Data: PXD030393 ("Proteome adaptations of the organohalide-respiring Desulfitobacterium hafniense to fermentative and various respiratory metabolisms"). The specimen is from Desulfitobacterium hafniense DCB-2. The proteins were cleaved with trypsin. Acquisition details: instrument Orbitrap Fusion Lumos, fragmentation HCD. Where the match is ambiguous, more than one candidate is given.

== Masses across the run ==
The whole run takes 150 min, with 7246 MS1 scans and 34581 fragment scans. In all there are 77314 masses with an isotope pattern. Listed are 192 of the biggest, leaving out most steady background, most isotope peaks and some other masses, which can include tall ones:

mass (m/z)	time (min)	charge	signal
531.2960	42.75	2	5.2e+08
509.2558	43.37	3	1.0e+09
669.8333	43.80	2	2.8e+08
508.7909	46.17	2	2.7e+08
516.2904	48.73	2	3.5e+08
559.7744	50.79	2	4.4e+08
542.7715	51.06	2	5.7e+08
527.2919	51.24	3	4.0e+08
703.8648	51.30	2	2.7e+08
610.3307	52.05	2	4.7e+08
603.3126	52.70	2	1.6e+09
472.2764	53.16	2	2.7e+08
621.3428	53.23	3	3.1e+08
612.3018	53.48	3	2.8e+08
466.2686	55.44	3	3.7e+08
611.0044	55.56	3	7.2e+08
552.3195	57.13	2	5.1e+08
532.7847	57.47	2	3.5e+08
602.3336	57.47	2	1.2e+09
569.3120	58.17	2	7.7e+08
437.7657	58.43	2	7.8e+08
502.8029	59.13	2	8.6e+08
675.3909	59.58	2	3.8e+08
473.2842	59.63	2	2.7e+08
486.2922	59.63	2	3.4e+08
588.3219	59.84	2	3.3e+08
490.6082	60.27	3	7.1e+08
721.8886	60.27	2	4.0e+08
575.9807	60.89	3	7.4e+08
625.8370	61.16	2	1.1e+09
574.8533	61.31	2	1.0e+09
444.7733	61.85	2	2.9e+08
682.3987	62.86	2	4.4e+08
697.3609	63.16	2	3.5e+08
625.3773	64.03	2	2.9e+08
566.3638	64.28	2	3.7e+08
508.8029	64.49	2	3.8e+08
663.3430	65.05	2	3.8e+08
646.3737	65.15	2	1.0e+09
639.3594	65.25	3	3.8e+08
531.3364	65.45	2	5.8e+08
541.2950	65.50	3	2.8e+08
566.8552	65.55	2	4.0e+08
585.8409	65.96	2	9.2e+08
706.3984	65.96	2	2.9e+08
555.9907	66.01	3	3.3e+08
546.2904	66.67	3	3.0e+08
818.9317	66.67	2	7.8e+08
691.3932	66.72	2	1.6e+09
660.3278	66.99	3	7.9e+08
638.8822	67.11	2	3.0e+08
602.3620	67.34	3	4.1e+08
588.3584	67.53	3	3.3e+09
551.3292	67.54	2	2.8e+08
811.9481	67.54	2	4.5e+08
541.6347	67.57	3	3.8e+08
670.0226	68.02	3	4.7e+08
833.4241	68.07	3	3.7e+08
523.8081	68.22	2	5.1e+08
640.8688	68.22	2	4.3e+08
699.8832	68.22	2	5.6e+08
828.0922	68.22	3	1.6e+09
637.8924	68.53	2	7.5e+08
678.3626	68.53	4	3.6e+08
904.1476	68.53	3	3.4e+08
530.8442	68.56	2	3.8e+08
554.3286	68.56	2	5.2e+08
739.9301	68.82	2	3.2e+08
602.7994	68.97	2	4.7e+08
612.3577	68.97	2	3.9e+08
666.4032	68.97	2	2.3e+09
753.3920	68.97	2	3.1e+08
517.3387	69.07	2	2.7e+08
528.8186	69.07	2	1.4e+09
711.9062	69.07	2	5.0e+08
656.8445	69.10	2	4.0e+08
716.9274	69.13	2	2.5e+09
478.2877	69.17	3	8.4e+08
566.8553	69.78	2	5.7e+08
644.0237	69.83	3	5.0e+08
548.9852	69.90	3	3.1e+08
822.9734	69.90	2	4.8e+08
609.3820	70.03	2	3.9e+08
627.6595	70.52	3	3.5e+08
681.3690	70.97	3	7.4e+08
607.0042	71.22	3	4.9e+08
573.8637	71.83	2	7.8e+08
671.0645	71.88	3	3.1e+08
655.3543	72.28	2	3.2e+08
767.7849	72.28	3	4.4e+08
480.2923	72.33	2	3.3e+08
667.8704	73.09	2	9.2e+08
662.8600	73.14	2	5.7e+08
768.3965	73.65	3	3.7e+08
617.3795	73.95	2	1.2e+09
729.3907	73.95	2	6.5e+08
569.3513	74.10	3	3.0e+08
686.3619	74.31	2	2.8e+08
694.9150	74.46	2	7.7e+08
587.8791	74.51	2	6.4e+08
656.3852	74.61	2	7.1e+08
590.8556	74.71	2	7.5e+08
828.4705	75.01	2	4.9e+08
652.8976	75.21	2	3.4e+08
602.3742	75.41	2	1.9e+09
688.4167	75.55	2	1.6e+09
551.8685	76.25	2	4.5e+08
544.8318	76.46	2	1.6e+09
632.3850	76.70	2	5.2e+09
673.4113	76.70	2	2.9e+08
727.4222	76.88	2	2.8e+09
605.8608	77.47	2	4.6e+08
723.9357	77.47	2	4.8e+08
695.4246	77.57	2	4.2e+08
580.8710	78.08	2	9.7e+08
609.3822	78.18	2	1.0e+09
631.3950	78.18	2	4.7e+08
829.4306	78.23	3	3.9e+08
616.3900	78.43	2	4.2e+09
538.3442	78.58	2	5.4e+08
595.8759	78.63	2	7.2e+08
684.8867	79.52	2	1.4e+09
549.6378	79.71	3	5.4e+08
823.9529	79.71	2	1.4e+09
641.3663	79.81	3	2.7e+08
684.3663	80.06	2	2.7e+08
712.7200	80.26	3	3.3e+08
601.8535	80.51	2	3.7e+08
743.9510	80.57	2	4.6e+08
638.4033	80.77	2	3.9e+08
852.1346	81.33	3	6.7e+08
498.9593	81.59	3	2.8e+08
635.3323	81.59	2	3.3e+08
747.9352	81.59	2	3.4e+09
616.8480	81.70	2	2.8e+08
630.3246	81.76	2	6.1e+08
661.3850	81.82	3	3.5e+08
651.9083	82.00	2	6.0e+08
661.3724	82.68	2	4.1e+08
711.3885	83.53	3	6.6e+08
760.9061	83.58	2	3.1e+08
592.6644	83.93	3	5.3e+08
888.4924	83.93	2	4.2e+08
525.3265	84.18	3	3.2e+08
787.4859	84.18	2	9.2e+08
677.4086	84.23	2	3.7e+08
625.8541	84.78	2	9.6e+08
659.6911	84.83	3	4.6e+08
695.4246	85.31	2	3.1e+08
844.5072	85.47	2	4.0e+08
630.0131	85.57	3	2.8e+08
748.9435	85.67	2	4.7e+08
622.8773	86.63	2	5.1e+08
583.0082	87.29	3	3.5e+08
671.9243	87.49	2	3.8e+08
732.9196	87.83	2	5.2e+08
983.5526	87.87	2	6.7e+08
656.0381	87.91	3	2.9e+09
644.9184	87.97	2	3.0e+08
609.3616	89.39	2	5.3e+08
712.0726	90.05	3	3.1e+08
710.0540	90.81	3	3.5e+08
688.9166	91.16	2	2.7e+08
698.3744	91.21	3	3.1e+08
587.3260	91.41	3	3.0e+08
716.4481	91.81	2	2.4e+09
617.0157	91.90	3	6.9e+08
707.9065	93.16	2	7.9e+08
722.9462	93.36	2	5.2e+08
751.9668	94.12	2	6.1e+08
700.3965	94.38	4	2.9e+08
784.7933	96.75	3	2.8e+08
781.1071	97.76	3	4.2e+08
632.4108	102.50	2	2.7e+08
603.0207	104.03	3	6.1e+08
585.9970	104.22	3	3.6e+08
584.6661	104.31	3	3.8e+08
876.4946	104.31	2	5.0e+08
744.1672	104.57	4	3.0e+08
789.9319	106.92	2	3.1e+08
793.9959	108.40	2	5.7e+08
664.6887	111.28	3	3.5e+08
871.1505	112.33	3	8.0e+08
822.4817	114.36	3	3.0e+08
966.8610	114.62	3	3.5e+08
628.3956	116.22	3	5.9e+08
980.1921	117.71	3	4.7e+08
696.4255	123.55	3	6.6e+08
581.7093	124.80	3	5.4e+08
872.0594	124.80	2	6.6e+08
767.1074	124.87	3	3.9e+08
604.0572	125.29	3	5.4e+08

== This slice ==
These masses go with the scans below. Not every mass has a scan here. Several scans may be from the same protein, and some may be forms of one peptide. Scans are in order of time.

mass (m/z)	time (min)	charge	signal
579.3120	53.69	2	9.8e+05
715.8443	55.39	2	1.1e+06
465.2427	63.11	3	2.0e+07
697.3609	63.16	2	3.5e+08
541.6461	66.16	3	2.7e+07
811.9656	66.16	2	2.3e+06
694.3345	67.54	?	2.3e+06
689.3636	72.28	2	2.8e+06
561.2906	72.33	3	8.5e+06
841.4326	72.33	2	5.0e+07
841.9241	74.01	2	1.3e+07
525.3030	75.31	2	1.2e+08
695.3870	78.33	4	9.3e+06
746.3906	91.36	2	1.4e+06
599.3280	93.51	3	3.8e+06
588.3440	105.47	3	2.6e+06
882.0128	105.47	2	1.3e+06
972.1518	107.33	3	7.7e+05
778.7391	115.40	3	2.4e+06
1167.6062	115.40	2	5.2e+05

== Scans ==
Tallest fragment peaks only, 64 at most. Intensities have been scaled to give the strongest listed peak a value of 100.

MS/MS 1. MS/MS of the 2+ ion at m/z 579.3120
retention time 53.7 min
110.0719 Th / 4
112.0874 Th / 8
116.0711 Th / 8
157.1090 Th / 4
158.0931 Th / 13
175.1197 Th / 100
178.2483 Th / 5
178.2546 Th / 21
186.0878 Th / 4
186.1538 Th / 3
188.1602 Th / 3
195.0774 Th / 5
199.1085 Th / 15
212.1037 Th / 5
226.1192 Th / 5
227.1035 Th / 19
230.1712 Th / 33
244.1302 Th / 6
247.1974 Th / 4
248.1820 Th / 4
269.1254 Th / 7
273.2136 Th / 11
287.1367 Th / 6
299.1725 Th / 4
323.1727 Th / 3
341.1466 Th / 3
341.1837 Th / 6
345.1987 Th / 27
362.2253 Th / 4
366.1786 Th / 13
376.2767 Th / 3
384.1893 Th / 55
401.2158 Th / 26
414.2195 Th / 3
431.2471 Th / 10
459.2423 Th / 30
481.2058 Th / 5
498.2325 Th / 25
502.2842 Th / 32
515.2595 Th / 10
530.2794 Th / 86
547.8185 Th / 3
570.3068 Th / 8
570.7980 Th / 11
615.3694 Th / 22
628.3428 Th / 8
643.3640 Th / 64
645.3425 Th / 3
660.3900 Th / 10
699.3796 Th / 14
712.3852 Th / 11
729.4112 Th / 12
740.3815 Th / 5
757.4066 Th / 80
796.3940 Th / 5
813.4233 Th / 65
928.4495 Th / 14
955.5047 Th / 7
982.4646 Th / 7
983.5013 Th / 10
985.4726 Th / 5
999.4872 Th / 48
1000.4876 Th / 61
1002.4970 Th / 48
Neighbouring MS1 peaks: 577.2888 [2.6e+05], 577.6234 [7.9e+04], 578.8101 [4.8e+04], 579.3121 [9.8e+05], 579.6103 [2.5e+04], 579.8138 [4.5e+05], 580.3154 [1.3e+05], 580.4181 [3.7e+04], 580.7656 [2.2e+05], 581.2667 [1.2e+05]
Explained peaks: {"112.09": "imm(R-NH3)", "157.11": "y1-H2O", "158.09": "y1-NH3", "175.12": "y1", "186.09": "internal NA", "199.11": "internal PE-CO", "212.10": "internal NP", "227.10": "internal PE", "230.17": "whole tag", "287.14": "y2-NH3", "299.17": "internal NAL", "341.15": "internal NPE", "345.20": "b1", "384.19": "y3-NH3", "401.22": "y3", "431.25": "a2", "459.24": "b2", "498.23": "y4-NH3", "502.28": "a3", "515.26": "y4", "530.28": "b3", "570.31": "p-H2O++", "570.80": "p-NH3++", "615.37": "a4", "628.34": "y5", "643.36": "b4", "699.38": "y6", "729.41": "a5", "740.38": "b5-NH3", "757.41": "b5", "796.39": "y7-NH3", "813.42": "y7", "955.50": "a7", "983.50": "b7"}
Peptide call: (tmt)-DNALNPER
Confidence in the match: 0.99
Other candidates: none
From: Pyruvate:ferredoxin oxidoreductase (Dhaf_0054, B8FY18)

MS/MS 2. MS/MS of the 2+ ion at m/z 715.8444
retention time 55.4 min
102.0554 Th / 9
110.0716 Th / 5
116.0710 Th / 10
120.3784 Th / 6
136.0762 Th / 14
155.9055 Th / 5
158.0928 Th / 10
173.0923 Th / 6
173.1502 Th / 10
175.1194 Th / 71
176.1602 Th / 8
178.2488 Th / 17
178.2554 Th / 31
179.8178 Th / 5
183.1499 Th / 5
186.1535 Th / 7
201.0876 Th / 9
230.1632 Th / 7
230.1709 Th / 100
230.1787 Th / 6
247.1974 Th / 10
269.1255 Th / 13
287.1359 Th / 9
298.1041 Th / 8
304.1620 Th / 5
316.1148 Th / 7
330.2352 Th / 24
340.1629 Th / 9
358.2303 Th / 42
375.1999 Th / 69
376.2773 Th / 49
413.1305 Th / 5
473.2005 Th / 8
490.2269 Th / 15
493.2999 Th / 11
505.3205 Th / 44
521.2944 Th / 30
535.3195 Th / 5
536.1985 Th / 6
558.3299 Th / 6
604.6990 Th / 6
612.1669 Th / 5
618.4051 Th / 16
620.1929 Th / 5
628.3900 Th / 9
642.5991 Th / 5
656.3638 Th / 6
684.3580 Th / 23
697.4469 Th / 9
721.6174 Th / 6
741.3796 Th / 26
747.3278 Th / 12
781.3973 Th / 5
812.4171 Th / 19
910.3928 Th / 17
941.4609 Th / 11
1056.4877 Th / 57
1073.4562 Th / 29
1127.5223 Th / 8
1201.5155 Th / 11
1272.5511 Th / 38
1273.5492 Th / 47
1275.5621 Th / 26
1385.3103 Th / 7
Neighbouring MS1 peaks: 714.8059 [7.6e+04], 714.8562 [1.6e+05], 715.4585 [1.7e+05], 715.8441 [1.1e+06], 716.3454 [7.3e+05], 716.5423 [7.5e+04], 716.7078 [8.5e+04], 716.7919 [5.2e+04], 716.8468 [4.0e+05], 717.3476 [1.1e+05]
Explained peaks: {"102.06": "imm(E)", "136.08": "imm(Y)", "158.09": "y1-NH3", "173.09": "internal AE-CO", "175.12": "y1", "201.09": "internal AE", "230.17": "whole tag", "287.14": "y2-NH3", "298.10": "internal AED-H2O", "304.16": "y2", "316.11": "internal AED", "330.24": "a1", "358.23": "b1", "375.20": "y3", "473.20": "y4-NH3", "490.23": "y4", "493.30": "a2", "521.29": "b2", "656.36": "a3", "684.36": "b3", "741.38": "b4", "747.33": "y7", "812.42": "b5", "910.39": "y8", "941.46": "b6", "1056.49": "b7", "1073.46": "y9", "1127.52": "b8"}
Peptide call: (tmt)-QYYGAEDAER
Confidence in the match: 0.99
Other candidates: none
From: Pyruvate:ferredoxin oxidoreductase (Dhaf_0054, B8FY18)

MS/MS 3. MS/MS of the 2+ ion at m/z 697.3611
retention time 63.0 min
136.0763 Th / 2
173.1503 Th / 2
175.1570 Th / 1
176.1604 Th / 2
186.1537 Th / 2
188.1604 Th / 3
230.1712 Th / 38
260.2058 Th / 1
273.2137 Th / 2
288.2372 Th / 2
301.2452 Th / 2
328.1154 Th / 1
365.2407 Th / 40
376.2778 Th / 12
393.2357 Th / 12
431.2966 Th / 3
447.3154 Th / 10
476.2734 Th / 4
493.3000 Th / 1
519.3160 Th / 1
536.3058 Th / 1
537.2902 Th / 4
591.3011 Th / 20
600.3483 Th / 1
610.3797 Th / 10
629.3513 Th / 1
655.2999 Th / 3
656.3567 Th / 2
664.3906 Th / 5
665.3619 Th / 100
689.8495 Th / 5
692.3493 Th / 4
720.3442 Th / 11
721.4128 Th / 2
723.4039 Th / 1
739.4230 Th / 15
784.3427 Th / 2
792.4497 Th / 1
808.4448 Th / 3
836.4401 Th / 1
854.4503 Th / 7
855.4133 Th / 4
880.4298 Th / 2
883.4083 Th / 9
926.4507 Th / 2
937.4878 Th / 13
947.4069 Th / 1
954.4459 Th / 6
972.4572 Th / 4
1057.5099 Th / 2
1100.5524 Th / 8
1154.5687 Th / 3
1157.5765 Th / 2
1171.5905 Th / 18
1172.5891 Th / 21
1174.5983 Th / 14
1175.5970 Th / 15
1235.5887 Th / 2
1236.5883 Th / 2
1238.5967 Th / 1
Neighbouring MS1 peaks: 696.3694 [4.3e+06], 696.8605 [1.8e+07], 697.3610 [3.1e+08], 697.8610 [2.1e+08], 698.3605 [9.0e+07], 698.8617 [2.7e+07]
Explained peaks: {"136.08": "imm(Y)", "230.17": "whole tag", "365.24": "a1", "376.28": "y1", "393.24": "b1", "447.32": "y2", "476.27": "b2-CH4SO", "591.30": "b3-CH4SO", "610.38": "y3", "655.30": "b3", "665.36": "p-CH4SO++", "720.34": "b4-CH4SO", "721.41": "y4-H2O", "739.42": "y4", "784.34": "b4", "836.44": "y5-H2O", "854.45": "y5", "883.41": "b5-CH4SO", "937.49": "y6-CH4SO", "947.41": "b5", "954.45": "b6-CH4SO"}
Peptide call: (tmt)-YM(ox)DEYAK(tmt)
Confidence in the match: 0.99
Other candidates: none
From: Pyruvate:ferredoxin oxidoreductase (Dhaf_0054, B8FY18)

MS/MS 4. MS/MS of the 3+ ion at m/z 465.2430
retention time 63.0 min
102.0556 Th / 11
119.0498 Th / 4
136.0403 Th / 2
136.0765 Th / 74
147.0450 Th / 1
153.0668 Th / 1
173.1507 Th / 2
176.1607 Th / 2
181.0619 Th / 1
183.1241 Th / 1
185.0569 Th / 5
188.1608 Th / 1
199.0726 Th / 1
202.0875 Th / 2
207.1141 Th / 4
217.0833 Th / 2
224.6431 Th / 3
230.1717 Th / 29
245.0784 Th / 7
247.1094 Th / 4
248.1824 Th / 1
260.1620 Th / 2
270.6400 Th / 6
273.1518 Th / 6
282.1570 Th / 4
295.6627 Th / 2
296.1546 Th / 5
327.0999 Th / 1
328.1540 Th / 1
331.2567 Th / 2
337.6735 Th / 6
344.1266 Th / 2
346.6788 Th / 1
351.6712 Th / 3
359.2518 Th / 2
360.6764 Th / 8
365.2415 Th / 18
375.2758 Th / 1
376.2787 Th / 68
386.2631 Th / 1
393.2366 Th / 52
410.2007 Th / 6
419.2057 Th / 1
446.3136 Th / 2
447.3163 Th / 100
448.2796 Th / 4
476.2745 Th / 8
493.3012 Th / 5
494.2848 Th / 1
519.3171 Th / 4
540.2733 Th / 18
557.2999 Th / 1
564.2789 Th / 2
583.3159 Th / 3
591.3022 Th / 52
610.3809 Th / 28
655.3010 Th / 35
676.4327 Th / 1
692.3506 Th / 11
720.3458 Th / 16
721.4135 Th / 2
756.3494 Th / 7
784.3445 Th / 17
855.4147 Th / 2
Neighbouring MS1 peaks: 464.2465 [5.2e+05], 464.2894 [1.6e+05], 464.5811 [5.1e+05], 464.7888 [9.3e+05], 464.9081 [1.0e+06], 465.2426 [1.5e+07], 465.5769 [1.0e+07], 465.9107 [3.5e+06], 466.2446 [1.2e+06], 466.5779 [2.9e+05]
The same neutral mass as scan 3, at another charge and at about the same time. The peaks in common include that scan's b1, b3, b4, y1, y2 and y3.
Explained peaks: {"102.06": "imm(E)", "136.08": "imm(Y)", "217.08": "internal DE-CO", "230.17": "whole tag", "245.08": "internal DE", "359.25": "y1-NH3", "365.24": "a1", "376.28": "y1", "393.24": "b1", "447.32": "y2", "476.27": "b2-CH4SO", "540.27": "b2", "591.30": "b3-CH4SO", "610.38": "y3", "655.30": "b3", "720.35": "b4-CH4SO", "721.41": "y4-H2O", "756.35": "a4", "784.34": "b4"}
Peptide call: (tmt)-YM(ox)DEYAK(tmt)
Confidence in the match: 0.99
Other candidates: none
From: Pyruvate:ferredoxin oxidoreductase (Dhaf_0054, B8FY18)

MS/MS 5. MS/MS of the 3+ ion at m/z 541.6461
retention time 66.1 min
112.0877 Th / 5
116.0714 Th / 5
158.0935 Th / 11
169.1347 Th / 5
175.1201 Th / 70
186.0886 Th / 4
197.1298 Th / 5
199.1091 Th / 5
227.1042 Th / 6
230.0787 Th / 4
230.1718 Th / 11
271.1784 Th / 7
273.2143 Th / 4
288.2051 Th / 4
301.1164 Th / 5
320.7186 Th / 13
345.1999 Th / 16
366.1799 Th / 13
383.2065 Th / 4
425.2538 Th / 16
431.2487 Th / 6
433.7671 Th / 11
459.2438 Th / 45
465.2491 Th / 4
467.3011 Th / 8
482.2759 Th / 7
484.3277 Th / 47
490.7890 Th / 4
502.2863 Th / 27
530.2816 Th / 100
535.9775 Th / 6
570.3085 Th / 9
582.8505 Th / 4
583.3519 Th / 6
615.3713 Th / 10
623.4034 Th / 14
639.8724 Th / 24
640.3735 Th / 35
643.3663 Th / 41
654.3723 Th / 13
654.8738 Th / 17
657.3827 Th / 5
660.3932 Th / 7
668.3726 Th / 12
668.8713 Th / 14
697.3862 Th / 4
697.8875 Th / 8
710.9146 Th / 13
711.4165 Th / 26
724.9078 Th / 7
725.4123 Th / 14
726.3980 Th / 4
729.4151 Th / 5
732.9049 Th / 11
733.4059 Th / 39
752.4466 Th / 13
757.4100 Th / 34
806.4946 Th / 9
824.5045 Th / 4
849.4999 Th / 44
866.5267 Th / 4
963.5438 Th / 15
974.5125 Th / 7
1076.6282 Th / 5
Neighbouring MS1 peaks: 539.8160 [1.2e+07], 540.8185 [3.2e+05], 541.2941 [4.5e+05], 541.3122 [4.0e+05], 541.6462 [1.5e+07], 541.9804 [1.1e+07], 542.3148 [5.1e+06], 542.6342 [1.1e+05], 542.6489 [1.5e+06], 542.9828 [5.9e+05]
Relative to scan 1, this peptide measures about 465.31 Da heavier. Shared peaks include that scan's b1, b2, b3, b4, b5 and y1. Shifted by that mass: scan 1's y3 to 866.53 (y7 here).
Explained peaks: {"112.09": "imm(R-NH3)", "158.09": "y1-NH3", "169.13": "internal PV-CO", "175.12": "y1", "186.09": "internal NA", "197.13": "internal PV", "199.11": "internal PE-CO", "227.10": "internal PE", "230.17": "whole tag", "271.18": "y2-NH3", "288.21": "y2", "320.72": "y5++", "345.20": "b1", "383.21": "internal PER", "425.25": "y7-NH3++", "431.25": "a2", "433.77": "y7++", "459.24": "b2", "467.30": "y4-NH3", "482.28": "y8-NH3++", "484.33": "y4", "490.79": "y8++", "502.29": "a3", "530.28": "b3", "535.98": "p-NH3+++", "570.31": "b8++", "582.85": "y10++", "583.35": "y10++ 13C", "615.37": "a4", "623.40": "y5-NH3", "639.87": "y11++", "640.37": "y11++ 13C", "643.37": "b4", "668.37": "b10++", "668.87": "b10++ 13C", "724.91": "b11++", "729.42": "a5", "752.45": "y6-NH3", "757.41": "b5", "849.50": "y7-NH3", "866.53": "y7", "963.54": "y8-NH3", "1076.63": "y9-NH3"}
Peptide call: (tmt)-DNALNPERPVLR
Confidence in the match: 0.99
Other candidates: none
From: Pyruvate:ferredoxin oxidoreductase (Dhaf_0054, B8FY18)

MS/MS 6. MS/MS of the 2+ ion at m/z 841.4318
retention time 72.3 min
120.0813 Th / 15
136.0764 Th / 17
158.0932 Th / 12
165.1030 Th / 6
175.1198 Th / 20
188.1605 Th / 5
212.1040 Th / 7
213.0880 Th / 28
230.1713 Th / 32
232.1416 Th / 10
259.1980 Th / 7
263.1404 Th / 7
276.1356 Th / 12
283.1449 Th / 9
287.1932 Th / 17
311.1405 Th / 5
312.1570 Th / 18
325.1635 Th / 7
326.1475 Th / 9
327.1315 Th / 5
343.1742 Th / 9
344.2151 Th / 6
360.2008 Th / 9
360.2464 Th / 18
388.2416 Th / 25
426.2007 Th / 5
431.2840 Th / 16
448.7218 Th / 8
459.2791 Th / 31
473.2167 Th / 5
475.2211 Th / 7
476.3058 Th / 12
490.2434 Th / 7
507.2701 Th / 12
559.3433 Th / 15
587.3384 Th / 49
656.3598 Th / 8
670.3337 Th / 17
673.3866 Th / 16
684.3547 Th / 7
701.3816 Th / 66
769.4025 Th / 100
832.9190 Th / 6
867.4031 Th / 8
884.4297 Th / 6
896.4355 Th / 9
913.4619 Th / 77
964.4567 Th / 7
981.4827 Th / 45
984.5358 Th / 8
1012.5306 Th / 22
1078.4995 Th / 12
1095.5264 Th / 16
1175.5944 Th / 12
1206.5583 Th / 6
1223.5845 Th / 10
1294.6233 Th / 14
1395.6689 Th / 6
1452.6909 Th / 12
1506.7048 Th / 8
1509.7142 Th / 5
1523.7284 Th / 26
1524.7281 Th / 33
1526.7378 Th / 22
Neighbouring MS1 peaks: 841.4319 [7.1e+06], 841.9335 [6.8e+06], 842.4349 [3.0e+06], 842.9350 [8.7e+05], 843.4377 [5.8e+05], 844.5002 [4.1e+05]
Explained peaks: {"120.08": "imm(F)", "136.08": "imm(Y)", "158.09": "y1-NH3", "175.12": "y1", "212.10": "internal NP", "213.09": "internal PD", "230.17": "whole tag", "232.14": "y2", "259.20": "a1", "263.14": "internal VY", "276.14": "internal FQ", "283.14": "internal YF-CO", "287.19": "b1", "311.14": "internal YF", "312.16": "internal PDV", "327.13": "internal NPD", "343.17": "y3-NH3", "360.20": "y3", "360.25": "a2", "388.24": "b2", "426.20": "internal NPDV", "431.28": "a3", "459.28": "b3", "475.22": "internal PDVY", "490.24": "y4-NH3", "507.27": "y4", "559.34": "a4", "587.34": "b4", "670.33": "y5", "673.39": "a5", "684.35": "b5-NH3", "701.38": "b5", "769.40": "y6", "832.92": "p-NH3++", "867.40": "y7-NH3", "884.43": "y7", "896.44": "b7-NH3", "913.46": "b7", "964.46": "y8-NH3", "981.48": "y8", "984.54": "a8", "1012.53": "b8", "1078.50": "y9-NH3", "1095.53": "y9", "1175.59": "b9", "1206.56": "y10-NH3", "1223.58": "y10", "1294.62": "y11", "1395.67": "y12"}
Peptide call: (tmt)-GTAQNPDVYFQGR
Confidence in the match: 0.99
Other candidates: none
From: Pyruvate:ferredoxin oxidoreductase (Dhaf_0054, B8FY18)

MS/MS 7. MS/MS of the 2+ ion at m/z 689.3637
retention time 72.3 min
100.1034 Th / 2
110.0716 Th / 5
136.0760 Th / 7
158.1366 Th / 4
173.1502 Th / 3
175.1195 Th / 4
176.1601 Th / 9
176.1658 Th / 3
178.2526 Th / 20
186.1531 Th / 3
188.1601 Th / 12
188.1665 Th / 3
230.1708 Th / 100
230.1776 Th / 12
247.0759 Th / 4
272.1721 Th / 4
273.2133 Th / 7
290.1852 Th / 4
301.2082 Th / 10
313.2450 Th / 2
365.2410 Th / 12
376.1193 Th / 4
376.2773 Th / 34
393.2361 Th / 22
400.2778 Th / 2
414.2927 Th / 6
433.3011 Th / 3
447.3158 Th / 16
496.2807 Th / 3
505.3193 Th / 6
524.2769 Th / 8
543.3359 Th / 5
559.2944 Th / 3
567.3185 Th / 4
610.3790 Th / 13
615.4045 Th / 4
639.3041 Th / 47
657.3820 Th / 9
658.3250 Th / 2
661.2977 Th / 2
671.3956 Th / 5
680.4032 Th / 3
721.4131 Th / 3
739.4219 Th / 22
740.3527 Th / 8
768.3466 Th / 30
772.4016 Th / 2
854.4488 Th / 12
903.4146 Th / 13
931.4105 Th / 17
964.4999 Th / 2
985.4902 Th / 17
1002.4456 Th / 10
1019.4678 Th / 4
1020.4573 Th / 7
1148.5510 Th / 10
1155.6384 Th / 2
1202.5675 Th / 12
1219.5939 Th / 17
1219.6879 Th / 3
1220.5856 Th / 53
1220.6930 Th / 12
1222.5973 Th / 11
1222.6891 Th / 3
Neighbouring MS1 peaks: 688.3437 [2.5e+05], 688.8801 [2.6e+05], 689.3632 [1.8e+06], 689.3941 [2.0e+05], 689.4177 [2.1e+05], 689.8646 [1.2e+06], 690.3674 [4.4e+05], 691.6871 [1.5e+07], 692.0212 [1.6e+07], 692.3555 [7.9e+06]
Against scan 4, this peptide measures about 15.99 Da lighter. Recurring here: scan 4's b1, y1, y2 and y3. Moved by the same mass: scan 4's b2 to 524.28, b3 to 639.30, b4 to 768.35.
Explained peaks: {"136.08": "imm(Y)", "230.17": "whole tag", "365.24": "a1", "376.12": "internal MDE", "376.28": "y1", "393.24": "b1", "447.32": "y2", "496.28": "a2", "524.28": "b2", "610.38": "y3", "639.30": "b3", "721.41": "y4-H2O", "739.42": "y4", "740.35": "a4", "768.35": "b4", "854.45": "y5", "903.41": "a5", "931.41": "b5", "985.49": "y6", "1002.45": "b6"}
Peptide call: (tmt)-YMDEYAK(tmt)
Confidence in the match: 0.99
Other candidates: none
From: Pyruvate:ferredoxin oxidoreductase (Dhaf_0054, B8FY18)

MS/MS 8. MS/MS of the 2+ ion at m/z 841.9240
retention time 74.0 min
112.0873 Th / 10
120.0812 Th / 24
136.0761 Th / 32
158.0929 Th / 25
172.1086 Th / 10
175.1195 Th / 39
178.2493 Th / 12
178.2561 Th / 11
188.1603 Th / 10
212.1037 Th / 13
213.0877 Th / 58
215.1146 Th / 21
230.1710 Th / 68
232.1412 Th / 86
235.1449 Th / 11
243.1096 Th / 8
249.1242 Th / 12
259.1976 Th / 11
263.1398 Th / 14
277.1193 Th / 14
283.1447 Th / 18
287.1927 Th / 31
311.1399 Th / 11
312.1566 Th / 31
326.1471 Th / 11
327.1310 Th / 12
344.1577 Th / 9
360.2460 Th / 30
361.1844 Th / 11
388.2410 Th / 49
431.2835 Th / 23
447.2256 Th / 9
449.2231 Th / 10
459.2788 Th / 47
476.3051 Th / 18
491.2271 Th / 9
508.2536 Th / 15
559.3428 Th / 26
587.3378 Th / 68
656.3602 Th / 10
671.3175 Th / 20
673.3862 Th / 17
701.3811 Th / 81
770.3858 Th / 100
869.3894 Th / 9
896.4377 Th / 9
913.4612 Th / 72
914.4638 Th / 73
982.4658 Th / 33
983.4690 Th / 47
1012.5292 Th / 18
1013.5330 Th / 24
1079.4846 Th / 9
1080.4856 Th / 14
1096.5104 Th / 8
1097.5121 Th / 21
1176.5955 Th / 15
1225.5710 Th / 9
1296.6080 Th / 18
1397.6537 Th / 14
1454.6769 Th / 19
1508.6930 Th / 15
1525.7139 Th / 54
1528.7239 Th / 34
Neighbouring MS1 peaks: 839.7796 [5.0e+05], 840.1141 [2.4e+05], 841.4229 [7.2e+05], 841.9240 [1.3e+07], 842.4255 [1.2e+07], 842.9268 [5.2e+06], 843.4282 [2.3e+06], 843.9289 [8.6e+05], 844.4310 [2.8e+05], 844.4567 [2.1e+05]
Against scan 6, the neutral mass is about 0.98 Da heavier. The peaks in common include that scan's b2, b3, b4, b5, b7, b8, y1 and y2. Shifted by that mass: scan 6's y3 to 361.18, y4 to 508.25, y5 to 671.32, y6 to 770.39, y8 to 982.47.
Explained peaks: {"112.09": "imm(R-NH3)", "120.08": "imm(F)", "136.08": "imm(Y)", "158.09": "y1-NH3", "175.12": "y1", "212.10": "internal NP", "213.09": "internal PD", "215.11": "y2-NH3", "230.17": "whole tag", "232.14": "y2", "235.14": "internal VY-CO", "243.11": "internal QN", "249.12": "internal FQ(deam)-CO", "259.20": "a1", "263.14": "internal VY", "277.12": "internal FQ(deam)", "283.14": "internal YF-CO", "287.19": "b1", "311.14": "internal YF", "312.16": "internal PDV", "327.13": "internal NPD", "344.16": "y3-NH3", "360.25": "a2", "361.18": "y3", "388.24": "b2", "431.28": "a3", "459.28": "b3", "491.23": "y4-NH3", "508.25": "y4", "559.34": "a4", "587.34": "b4", "671.32": "y5", "673.39": "a5", "701.38": "b5", "770.39": "y6", "896.44": "b7-NH3", "913.46": "b7", "914.46": "b7 13C", "982.47": "y8", "1012.53": "b8", "1079.48": "y9-NH3", "1096.51": "y9"}
Peptide call: (tmt)-GTAQNPDVYFQ(deam)GR
Confidence in the match: 0.99
Other candidates: none
From: Pyruvate:ferredoxin oxidoreductase (Dhaf_0054, B8FY18)

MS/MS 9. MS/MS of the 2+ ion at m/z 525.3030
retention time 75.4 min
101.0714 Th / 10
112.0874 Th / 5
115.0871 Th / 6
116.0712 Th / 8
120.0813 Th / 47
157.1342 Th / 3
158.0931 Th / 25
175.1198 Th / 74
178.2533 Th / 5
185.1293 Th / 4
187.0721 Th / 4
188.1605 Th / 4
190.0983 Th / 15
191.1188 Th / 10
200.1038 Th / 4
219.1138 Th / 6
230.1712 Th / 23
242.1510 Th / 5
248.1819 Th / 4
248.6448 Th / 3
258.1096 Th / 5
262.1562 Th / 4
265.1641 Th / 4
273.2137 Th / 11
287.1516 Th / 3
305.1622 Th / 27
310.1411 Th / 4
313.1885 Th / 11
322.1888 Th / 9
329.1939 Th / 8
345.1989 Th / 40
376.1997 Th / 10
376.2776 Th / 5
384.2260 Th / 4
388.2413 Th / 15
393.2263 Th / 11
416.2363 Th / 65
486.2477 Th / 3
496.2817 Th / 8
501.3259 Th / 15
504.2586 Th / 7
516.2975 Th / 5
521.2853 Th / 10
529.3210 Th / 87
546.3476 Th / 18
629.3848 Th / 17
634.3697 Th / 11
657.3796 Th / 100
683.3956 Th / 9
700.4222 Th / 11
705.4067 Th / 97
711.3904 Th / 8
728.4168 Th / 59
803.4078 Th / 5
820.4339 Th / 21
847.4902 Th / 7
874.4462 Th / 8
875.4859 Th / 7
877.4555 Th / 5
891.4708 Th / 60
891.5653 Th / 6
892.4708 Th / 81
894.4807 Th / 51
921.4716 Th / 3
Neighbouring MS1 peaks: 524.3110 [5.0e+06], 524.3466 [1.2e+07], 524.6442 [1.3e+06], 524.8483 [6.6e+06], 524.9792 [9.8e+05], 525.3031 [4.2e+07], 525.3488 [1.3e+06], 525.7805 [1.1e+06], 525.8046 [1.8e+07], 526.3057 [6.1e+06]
Explained peaks: {"101.07": "imm(Q)", "112.09": "imm(R-NH3)", "120.08": "imm(F)", "157.13": "internal AL-CO", "158.09": "y1-NH3", "175.12": "y1", "185.13": "internal AL", "191.12": "internal AF-CO", "200.10": "internal QA", "219.11": "internal AF", "230.17": "whole tag", "242.15": "internal LQ", "305.16": "y2-NH3", "313.19": "internal ALQ", "322.19": "y2", "345.20": "b1", "376.20": "y3-NH3", "384.23": "internal ALQA", "388.24": "a2", "393.23": "y3", "416.24": "b2", "501.33": "a3", "504.26": "y4-NH3", "516.30": "p-H2O++", "521.29": "y4", "529.32": "b3", "629.38": "a4", "634.37": "y5", "657.38": "b4", "700.42": "a5", "705.41": "y6", "711.39": "b5-NH3", "728.42": "b5", "847.49": "a6", "875.49": "b6"}
Peptide call: (tmt)-DALQAFR
Confidence in the match: 0.99
Other candidates: none
From: Pyruvate:ferredoxin oxidoreductase (Dhaf_0054, B8FY18)

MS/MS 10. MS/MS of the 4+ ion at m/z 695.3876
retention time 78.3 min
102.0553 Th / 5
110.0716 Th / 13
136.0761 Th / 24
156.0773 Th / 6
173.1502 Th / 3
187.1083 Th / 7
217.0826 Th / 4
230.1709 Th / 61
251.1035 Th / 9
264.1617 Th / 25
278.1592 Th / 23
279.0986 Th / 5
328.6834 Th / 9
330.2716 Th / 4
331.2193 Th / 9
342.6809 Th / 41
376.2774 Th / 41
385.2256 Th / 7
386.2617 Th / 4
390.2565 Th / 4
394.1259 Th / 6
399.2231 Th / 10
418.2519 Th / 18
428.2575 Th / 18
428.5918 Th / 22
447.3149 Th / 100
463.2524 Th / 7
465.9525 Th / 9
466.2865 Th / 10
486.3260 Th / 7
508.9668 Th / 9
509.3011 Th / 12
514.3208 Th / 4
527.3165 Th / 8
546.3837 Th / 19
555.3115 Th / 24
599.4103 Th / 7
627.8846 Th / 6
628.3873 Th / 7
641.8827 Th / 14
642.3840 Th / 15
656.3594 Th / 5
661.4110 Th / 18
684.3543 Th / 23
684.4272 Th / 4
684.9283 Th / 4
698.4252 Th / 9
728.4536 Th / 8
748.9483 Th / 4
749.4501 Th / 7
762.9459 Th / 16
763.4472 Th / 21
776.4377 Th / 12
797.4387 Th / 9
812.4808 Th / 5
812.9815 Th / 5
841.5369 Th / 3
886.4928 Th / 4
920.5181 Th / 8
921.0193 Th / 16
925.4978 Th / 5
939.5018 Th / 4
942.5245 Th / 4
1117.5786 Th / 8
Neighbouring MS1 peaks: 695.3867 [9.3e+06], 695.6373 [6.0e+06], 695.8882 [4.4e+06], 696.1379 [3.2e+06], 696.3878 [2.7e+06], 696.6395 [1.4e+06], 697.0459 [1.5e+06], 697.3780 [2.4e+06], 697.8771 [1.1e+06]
Explained peaks: {"102.06": "imm(E)", "110.07": "imm(H)", "136.08": "imm(Y)", "217.08": "internal TD", "230.17": "whole tag", "251.10": "internal DY-CO", "278.16": "b3++", "279.10": "internal DY", "331.22": "b1", "342.68": "b4++", "376.28": "y1", "390.26": "a2", "394.13": "internal DYD", "399.22": "b5++", "418.25": "b2", "428.26": "b7+++", "428.59": "b7+++ 13C", "447.31": "y2", "463.25": "b6++", "465.95": "b8+++", "466.29": "b8+++ 13C", "486.33": "internal QK(tmt)", "508.97": "b9+++", "509.30": "b9+++ 13C", "527.32": "a3", "546.38": "y3", "555.31": "b3", "599.41": "internal IQK(tmt)", "641.88": "b7++", "642.38": "b7++ 13C", "656.36": "a4", "661.41": "y4", "684.35": "b4", "698.43": "b8++", "728.45": "internal EIQK(tmt)", "762.95": "b9++", "763.45": "b9++ 13C", "776.44": "y5", "797.44": "b5", "812.48": "b10++", "812.98": "b10++ 13C", "920.52": "b12++", "921.02": "b12++ 13C", "925.50": "b6", "939.50": "y6"}
Peptide call: (tmt)-TSHEIQK(tmt)IEVTDYDDVAK(tmt)
Confidence in the match: 0.99
Other candidates: none
From: Pyruvate:ferredoxin oxidoreductase (Dhaf_0054, B8FY18)

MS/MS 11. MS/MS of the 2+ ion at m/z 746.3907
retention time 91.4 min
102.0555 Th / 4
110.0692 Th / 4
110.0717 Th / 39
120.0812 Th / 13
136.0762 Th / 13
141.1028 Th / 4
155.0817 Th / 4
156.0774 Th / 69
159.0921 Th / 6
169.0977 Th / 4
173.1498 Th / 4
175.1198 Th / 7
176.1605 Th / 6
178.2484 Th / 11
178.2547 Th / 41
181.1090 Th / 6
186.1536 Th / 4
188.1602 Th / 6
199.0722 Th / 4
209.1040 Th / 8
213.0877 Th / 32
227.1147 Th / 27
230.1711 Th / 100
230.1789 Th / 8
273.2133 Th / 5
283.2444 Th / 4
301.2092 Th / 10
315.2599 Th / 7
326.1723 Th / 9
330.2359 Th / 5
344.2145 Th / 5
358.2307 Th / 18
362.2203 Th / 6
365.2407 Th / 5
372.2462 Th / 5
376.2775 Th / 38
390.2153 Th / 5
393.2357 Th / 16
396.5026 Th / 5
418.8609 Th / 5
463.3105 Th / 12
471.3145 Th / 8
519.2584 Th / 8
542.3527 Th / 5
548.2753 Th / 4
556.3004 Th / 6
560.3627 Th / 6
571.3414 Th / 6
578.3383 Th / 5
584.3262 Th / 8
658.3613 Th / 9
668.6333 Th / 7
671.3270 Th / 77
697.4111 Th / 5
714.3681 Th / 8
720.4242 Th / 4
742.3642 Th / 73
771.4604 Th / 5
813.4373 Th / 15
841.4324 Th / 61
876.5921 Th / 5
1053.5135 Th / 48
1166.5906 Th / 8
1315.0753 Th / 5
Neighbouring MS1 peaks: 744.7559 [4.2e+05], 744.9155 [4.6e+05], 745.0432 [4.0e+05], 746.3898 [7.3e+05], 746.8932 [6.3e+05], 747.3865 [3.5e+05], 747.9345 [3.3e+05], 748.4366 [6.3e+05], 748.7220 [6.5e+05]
Explained peaks: {"110.07": "imm(H)", "136.08": "imm(Y)", "156.08": "y1", "209.10": "y2-H2O", "213.09": "internal PD", "227.11": "y2", "230.17": "whole tag", "326.17": "internal PDI", "365.24": "a1", "393.24": "b1", "556.30": "b2", "671.33": "b3", "714.37": "a4", "742.36": "b4", "813.44": "a5", "841.43": "b5", "1053.51": "b7", "1166.59": "b8"}
Peptide call: (tmt)-YYDAVPDIVAH
Confidence in the match: 0.99
Other candidates: none
From: Pyruvate:ferredoxin oxidoreductase (Dhaf_0054, B8FY18)

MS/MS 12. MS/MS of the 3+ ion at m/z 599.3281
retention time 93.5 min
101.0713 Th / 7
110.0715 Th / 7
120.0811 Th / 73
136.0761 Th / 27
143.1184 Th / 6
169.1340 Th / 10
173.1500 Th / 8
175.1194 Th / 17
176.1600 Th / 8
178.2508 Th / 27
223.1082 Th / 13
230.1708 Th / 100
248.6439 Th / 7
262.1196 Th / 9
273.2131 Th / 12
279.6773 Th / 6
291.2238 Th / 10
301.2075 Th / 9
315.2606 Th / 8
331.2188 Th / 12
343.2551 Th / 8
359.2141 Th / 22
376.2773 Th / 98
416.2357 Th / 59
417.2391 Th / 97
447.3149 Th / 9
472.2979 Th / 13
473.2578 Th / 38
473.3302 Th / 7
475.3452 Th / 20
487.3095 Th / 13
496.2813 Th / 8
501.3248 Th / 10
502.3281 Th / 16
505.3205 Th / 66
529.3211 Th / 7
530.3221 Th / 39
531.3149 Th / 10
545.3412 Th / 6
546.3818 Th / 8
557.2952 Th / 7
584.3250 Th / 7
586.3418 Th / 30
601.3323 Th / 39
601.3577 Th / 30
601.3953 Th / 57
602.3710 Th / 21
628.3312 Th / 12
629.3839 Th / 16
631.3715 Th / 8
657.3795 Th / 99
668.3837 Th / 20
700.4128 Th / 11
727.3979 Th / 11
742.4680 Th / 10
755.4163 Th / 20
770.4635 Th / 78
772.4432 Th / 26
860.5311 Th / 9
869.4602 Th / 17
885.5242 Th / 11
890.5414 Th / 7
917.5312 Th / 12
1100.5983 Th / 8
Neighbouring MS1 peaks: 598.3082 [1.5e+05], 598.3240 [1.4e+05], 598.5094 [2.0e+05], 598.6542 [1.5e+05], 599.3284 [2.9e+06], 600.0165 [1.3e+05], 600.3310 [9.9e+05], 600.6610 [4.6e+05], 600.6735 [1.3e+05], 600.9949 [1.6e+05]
Explained peaks: no ion series assigned
Peptide call: unassigned

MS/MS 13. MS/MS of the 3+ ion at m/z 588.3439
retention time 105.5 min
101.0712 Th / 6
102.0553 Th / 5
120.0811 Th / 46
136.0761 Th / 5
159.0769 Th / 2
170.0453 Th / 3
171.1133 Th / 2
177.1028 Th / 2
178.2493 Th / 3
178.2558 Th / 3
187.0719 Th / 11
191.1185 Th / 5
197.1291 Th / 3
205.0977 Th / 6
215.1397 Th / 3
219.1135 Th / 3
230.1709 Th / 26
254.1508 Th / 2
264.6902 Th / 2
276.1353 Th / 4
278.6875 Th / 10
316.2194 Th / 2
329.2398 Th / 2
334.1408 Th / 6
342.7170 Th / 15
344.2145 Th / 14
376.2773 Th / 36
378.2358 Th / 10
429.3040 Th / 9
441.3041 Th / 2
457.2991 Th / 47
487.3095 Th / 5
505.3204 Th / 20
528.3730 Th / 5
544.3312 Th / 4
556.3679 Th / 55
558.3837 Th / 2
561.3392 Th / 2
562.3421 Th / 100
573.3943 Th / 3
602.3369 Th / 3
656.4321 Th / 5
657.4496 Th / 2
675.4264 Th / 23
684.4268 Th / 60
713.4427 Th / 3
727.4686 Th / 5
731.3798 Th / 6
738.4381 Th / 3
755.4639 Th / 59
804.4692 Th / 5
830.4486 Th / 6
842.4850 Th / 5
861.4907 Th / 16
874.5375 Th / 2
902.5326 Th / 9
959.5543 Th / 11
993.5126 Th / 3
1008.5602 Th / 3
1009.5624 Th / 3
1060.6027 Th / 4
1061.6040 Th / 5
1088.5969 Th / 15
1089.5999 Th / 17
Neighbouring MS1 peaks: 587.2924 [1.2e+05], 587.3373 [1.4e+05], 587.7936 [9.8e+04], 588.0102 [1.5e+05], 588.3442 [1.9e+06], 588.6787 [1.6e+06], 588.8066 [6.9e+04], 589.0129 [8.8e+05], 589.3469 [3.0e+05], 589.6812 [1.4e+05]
Explained peaks: {"101.07": "imm(Q)", "102.06": "imm(E)", "120.08": "imm(F)", "159.08": "internal GE-CO", "171.11": "internal LG", "177.10": "internal FG-CO", "187.07": "internal GE", "191.12": "internal AF-CO", "205.10": "internal FG", "219.11": "internal AF", "230.17": "whole tag", "276.14": "internal AFG", "316.22": "a1", "334.14": "internal FGE", "344.21": "b1", "376.28": "y1", "429.30": "a2", "457.30": "b2", "487.31": "y2-H2O", "505.32": "y2", "528.37": "a3", "544.33": "y3-H2O", "556.37": "b3", "562.34": "y3", "656.43": "a4", "675.43": "y4", "684.43": "b4", "727.47": "a5", "738.44": "b5-NH3", "755.46": "b5", "804.47": "y5", "861.49": "y6", "874.54": "a6", "902.53": "b6", "959.55": "b7", "1008.56": "y7", "1009.56": "y7 13C", "1060.60": "a8", "1061.60": "a8 13C", "1088.60": "b8", "1089.60": "b8 13C"}
Peptide call: (tmt)-NLVQAFGELGEK(tmt)
Confidence in the match: 0.99
Other candidates: none
From: Glutamine amidotransferase of anthranilate synthase (Dhaf_4376, B8FVH9)

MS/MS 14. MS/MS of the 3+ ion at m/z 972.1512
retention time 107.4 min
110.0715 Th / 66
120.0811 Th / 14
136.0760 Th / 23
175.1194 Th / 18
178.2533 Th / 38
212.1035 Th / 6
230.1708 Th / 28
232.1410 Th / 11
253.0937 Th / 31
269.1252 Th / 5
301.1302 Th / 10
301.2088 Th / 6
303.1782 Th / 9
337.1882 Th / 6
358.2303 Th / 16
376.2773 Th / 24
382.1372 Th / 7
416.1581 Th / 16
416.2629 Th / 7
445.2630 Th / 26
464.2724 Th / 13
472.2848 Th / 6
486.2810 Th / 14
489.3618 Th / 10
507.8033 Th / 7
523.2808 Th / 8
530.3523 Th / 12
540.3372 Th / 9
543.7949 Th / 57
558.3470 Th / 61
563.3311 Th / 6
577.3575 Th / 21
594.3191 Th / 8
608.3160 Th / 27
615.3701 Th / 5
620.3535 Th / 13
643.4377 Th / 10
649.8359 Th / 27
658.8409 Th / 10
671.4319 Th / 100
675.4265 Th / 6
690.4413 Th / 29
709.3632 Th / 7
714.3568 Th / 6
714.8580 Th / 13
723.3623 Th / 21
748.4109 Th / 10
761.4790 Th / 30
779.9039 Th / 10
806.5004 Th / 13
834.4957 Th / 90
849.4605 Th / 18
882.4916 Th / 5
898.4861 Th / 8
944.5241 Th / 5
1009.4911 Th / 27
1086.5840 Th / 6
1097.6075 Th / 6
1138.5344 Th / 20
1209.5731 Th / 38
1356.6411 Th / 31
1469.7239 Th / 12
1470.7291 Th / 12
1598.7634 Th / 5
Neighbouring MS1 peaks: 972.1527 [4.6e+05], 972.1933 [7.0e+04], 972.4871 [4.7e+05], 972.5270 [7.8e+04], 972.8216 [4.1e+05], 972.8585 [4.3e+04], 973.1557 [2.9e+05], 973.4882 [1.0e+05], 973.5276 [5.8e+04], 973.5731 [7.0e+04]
Explained peaks: {"110.07": "imm(H)", "120.08": "imm(F)", "136.08": "imm(Y)", "175.12": "y1", "230.17": "whole tag", "232.14": "y2", "253.09": "internal HD", "301.13": "internal YH", "303.18": "y3", "358.23": "b1", "382.14": "internal HDE", "416.16": "internal YHD", "416.26": "y4", "445.26": "b2", "486.28": "b6++", "530.35": "a3", "540.34": "b3-H2O", "543.79": "b7++", "558.35": "b3", "563.33": "y5", "608.32": "b8++", "620.35": "y6", "643.44": "a4", "649.84": "b9-H2O++", "658.84": "b9++", "671.43": "b4", "714.36": "b10-H2O++", "723.36": "b10++", "748.41": "y7", "779.90": "b11++", "806.50": "a5", "834.50": "b5", "849.46": "y8", "1009.49": "y9", "1086.58": "b7", "1138.53": "y10", "1209.57": "y11", "1356.64": "y12", "1469.72": "y13", "1470.73": "y13 13C", "1598.76": "y14"}
Peptide call: (tmt)-QSLIYHDETELFAEC(cam)TQGFLAGR
Confidence in the match: 0.99
Other candidates: none
From: Glutamine amidotransferase of anthranilate synthase (Dhaf_4376, B8FVH9)

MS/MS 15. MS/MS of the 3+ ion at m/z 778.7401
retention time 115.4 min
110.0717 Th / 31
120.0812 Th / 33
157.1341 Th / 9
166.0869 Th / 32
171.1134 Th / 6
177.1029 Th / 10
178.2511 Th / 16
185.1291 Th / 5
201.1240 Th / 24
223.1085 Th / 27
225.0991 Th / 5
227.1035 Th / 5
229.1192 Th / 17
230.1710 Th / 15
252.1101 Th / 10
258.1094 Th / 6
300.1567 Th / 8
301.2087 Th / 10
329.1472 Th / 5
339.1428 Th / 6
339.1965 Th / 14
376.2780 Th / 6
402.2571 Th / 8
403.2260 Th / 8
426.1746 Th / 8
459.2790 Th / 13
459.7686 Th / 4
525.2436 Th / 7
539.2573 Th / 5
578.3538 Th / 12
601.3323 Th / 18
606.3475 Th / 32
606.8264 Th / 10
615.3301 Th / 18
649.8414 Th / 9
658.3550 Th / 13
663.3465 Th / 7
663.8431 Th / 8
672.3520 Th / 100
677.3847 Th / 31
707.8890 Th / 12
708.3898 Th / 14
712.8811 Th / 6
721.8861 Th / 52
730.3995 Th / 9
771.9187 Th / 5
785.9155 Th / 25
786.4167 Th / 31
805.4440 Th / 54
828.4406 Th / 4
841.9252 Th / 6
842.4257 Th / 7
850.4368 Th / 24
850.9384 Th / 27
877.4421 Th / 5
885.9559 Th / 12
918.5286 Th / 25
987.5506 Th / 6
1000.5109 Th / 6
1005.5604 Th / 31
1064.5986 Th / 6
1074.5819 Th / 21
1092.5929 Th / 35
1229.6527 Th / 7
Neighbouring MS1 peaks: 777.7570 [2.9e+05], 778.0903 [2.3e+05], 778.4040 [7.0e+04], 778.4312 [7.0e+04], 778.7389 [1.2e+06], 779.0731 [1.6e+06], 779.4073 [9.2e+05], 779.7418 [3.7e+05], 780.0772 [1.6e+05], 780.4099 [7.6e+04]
Explained peaks: {"110.07": "imm(H)", "120.08": "imm(F)", "157.13": "internal AL-CO", "166.09": "y1", "171.11": "internal LG", "185.13": "internal AL", "201.12": "internal LS", "223.11": "y2", "225.10": "internal SH", "229.12": "internal LD", "230.17": "whole tag", "252.11": "internal HN", "258.11": "internal QE", "300.16": "internal ALD", "301.21": "b1", "329.15": "internal QEA", "339.14": "internal SHN", "402.26": "b2", "426.17": "internal SSHN", "459.28": "b3", "578.35": "a4", "606.35": "b4", "615.33": "b10++", "663.35": "b11-H2O++", "663.84": "b11-NH3++", "672.35": "b11++", "677.38": "b5", "712.88": "b12-H2O++", "721.89": "b12++", "785.92": "b13++", "786.42": "b13++ 13C", "805.44": "b6", "841.93": "b14-NH3++", "842.43": "b14-NH3++ 13C", "850.44": "b14++", "850.94": "b14++ 13C", "877.44": "b15-NH3++", "885.96": "b15++", "918.53": "b7", "987.55": "b8-H2O", "1005.56": "b8", "1064.60": "a9", "1074.58": "b9-H2O", "1092.59": "b9", "1229.65": "b10"}
Peptide call: (tmt)-ATGFAQLSSHNVQEALDLGF
Confidence in the match: 0.99
Other candidates: none
From: Pyruvate:ferredoxin oxidoreductase (Dhaf_0054, B8FY18)

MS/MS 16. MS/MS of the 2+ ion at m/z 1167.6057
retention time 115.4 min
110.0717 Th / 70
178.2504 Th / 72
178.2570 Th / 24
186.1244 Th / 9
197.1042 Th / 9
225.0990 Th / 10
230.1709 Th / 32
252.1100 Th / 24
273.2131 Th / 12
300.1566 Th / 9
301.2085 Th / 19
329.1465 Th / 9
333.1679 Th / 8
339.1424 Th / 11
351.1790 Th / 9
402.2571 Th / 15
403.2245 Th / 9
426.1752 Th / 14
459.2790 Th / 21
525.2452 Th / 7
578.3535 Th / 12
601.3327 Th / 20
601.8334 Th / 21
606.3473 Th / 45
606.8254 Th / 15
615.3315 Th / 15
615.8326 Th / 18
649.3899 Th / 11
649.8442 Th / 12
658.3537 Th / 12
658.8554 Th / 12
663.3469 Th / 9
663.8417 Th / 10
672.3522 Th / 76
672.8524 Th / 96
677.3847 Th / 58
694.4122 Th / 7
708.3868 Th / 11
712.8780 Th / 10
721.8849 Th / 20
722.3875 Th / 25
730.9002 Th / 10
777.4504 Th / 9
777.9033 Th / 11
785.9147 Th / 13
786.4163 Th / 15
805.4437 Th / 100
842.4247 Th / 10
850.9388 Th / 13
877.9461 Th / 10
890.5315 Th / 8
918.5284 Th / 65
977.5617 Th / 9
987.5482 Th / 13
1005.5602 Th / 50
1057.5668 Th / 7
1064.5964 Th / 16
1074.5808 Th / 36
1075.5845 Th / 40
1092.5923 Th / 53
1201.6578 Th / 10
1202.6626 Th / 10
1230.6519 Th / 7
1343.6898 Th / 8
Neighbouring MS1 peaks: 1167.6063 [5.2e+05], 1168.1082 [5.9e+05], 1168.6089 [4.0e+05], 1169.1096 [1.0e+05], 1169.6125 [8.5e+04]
Same neutral mass as scan 15, in a different charge state and at about the same time. The peaks in common include that scan's b6, b7, b8, b9, b10++, b11++, b12++ and b13++.
Explained peaks: {"110.07": "imm(H)", "197.10": "internal SH-CO", "225.10": "internal SH", "230.17": "whole tag", "252.11": "internal HN", "273.21": "a1", "300.16": "internal ALD", "301.21": "b1", "329.15": "internal QEA", "339.14": "internal SHN", "351.18": "internal HNV", "402.26": "b2", "426.18": "internal SSHN", "459.28": "b3", "578.35": "a4", "606.35": "b4", "615.33": "b10++", "615.83": "b10++ 13C", "649.39": "a5", "663.35": "b11-H2O++", "663.84": "b11-NH3++", "672.35": "b11++", "672.85": "b11++ 13C", "677.38": "b5", "712.88": "b12-H2O++", "721.88": "b12++", "722.39": "b12++ 13C", "777.45": "a6", "785.91": "b13++", "786.42": "b13++ 13C", "805.44": "b6", "890.53": "a7", "918.53": "b7", "977.56": "a8", "987.55": "b8-H2O", "1005.56": "b8", "1064.60": "a9", "1074.58": "b9-H2O", "1075.58": "b9-H2O 13C", "1092.59": "b9", "1343.69": "b11"}
Peptide call: (tmt)-ATGFAQLSSHNVQEALDLGF
Confidence in the match: 0.99
Other candidates: none
From: Pyruvate:ferredoxin oxidoreductase (Dhaf_0054, B8FY18)

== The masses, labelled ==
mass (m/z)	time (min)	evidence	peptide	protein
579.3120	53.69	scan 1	(tmt)-DNALNPER	Pyruvate:ferredoxin oxidoreductase (B8FY18)
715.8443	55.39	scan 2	(tmt)-QYYGAEDAER	Pyruvate:ferredoxin oxidoreductase (B8FY18)
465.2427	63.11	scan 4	(tmt)-YM(ox)DEYAK(tmt)	Pyruvate:ferredoxin oxidoreductase (B8FY18)
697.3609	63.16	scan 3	(tmt)-YM(ox)DEYAK(tmt)	Pyruvate:ferredoxin oxidoreductase (B8FY18)
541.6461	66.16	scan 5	(tmt)-DNALNPERPVLR	Pyruvate:ferredoxin oxidoreductase (B8FY18)
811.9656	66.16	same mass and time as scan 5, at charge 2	(tmt)-DNALNPERPVLR	Pyruvate:ferredoxin oxidoreductase (B8FY18)
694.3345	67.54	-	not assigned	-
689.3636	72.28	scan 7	(tmt)-YMDEYAK(tmt)	Pyruvate:ferredoxin oxidoreductase (B8FY18)
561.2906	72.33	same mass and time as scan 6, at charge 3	(tmt)-GTAQNPDVYFQGR	Pyruvate:ferredoxin oxidoreductase (B8FY18)
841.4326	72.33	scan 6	(tmt)-GTAQNPDVYFQGR	Pyruvate:ferredoxin oxidoreductase (B8FY18)
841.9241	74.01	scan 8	(tmt)-GTAQNPDVYFQ(deam)GR	Pyruvate:ferredoxin oxidoreductase (B8FY18)
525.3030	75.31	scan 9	(tmt)-DALQAFR	Pyruvate:ferredoxin oxidoreductase (B8FY18)
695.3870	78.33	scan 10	(tmt)-TSHEIQK(tmt)IEVTDYDDVAK(tmt)	Pyruvate:ferredoxin oxidoreductase (B8FY18)
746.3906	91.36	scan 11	(tmt)-YYDAVPDIVAH	Pyruvate:ferredoxin oxidoreductase (B8FY18)
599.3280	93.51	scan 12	not assigned	-
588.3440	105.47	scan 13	(tmt)-NLVQAFGELGEK(tmt)	Glutamine amidotransferase of anthranilate synthase (B8FVH9)
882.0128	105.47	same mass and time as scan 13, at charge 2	(tmt)-NLVQAFGELGEK(tmt)	Glutamine amidotransferase of anthranilate synthase (B8FVH9)
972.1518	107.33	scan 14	(tmt)-QSLIYHDETELFAEC(cam)TQGFLAGR	Glutamine amidotransferase of anthranilate synthase (B8FVH9)
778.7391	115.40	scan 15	(tmt)-ATGFAQLSSHNVQEALDLGF	Pyruvate:ferredoxin oxidoreductase (B8FY18)
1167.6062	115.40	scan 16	(tmt)-ATGFAQLSSHNVQEALDLGF	Pyruvate:ferredoxin oxidoreductase (B8FY18)

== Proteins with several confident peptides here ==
- Scans 1, 2, 3, 4, 5, 6, 7, 8, 9, 10, 11, 15 and 16: 9 peptides of Pyruvate:ferredoxin oxidoreductase (Dhaf_0054, B8FY18). These scans cover residues 134-153, 175-192, 197-228, 234-251 and 261-270 of its 1176 residues.
- Scans 13 and 14: 2 peptides of Glutamine amidotransferase of anthranilate synthase (Dhaf_4376, B8FVH9). These scans cover residues 14-25 and 110-132 of its 197 residues.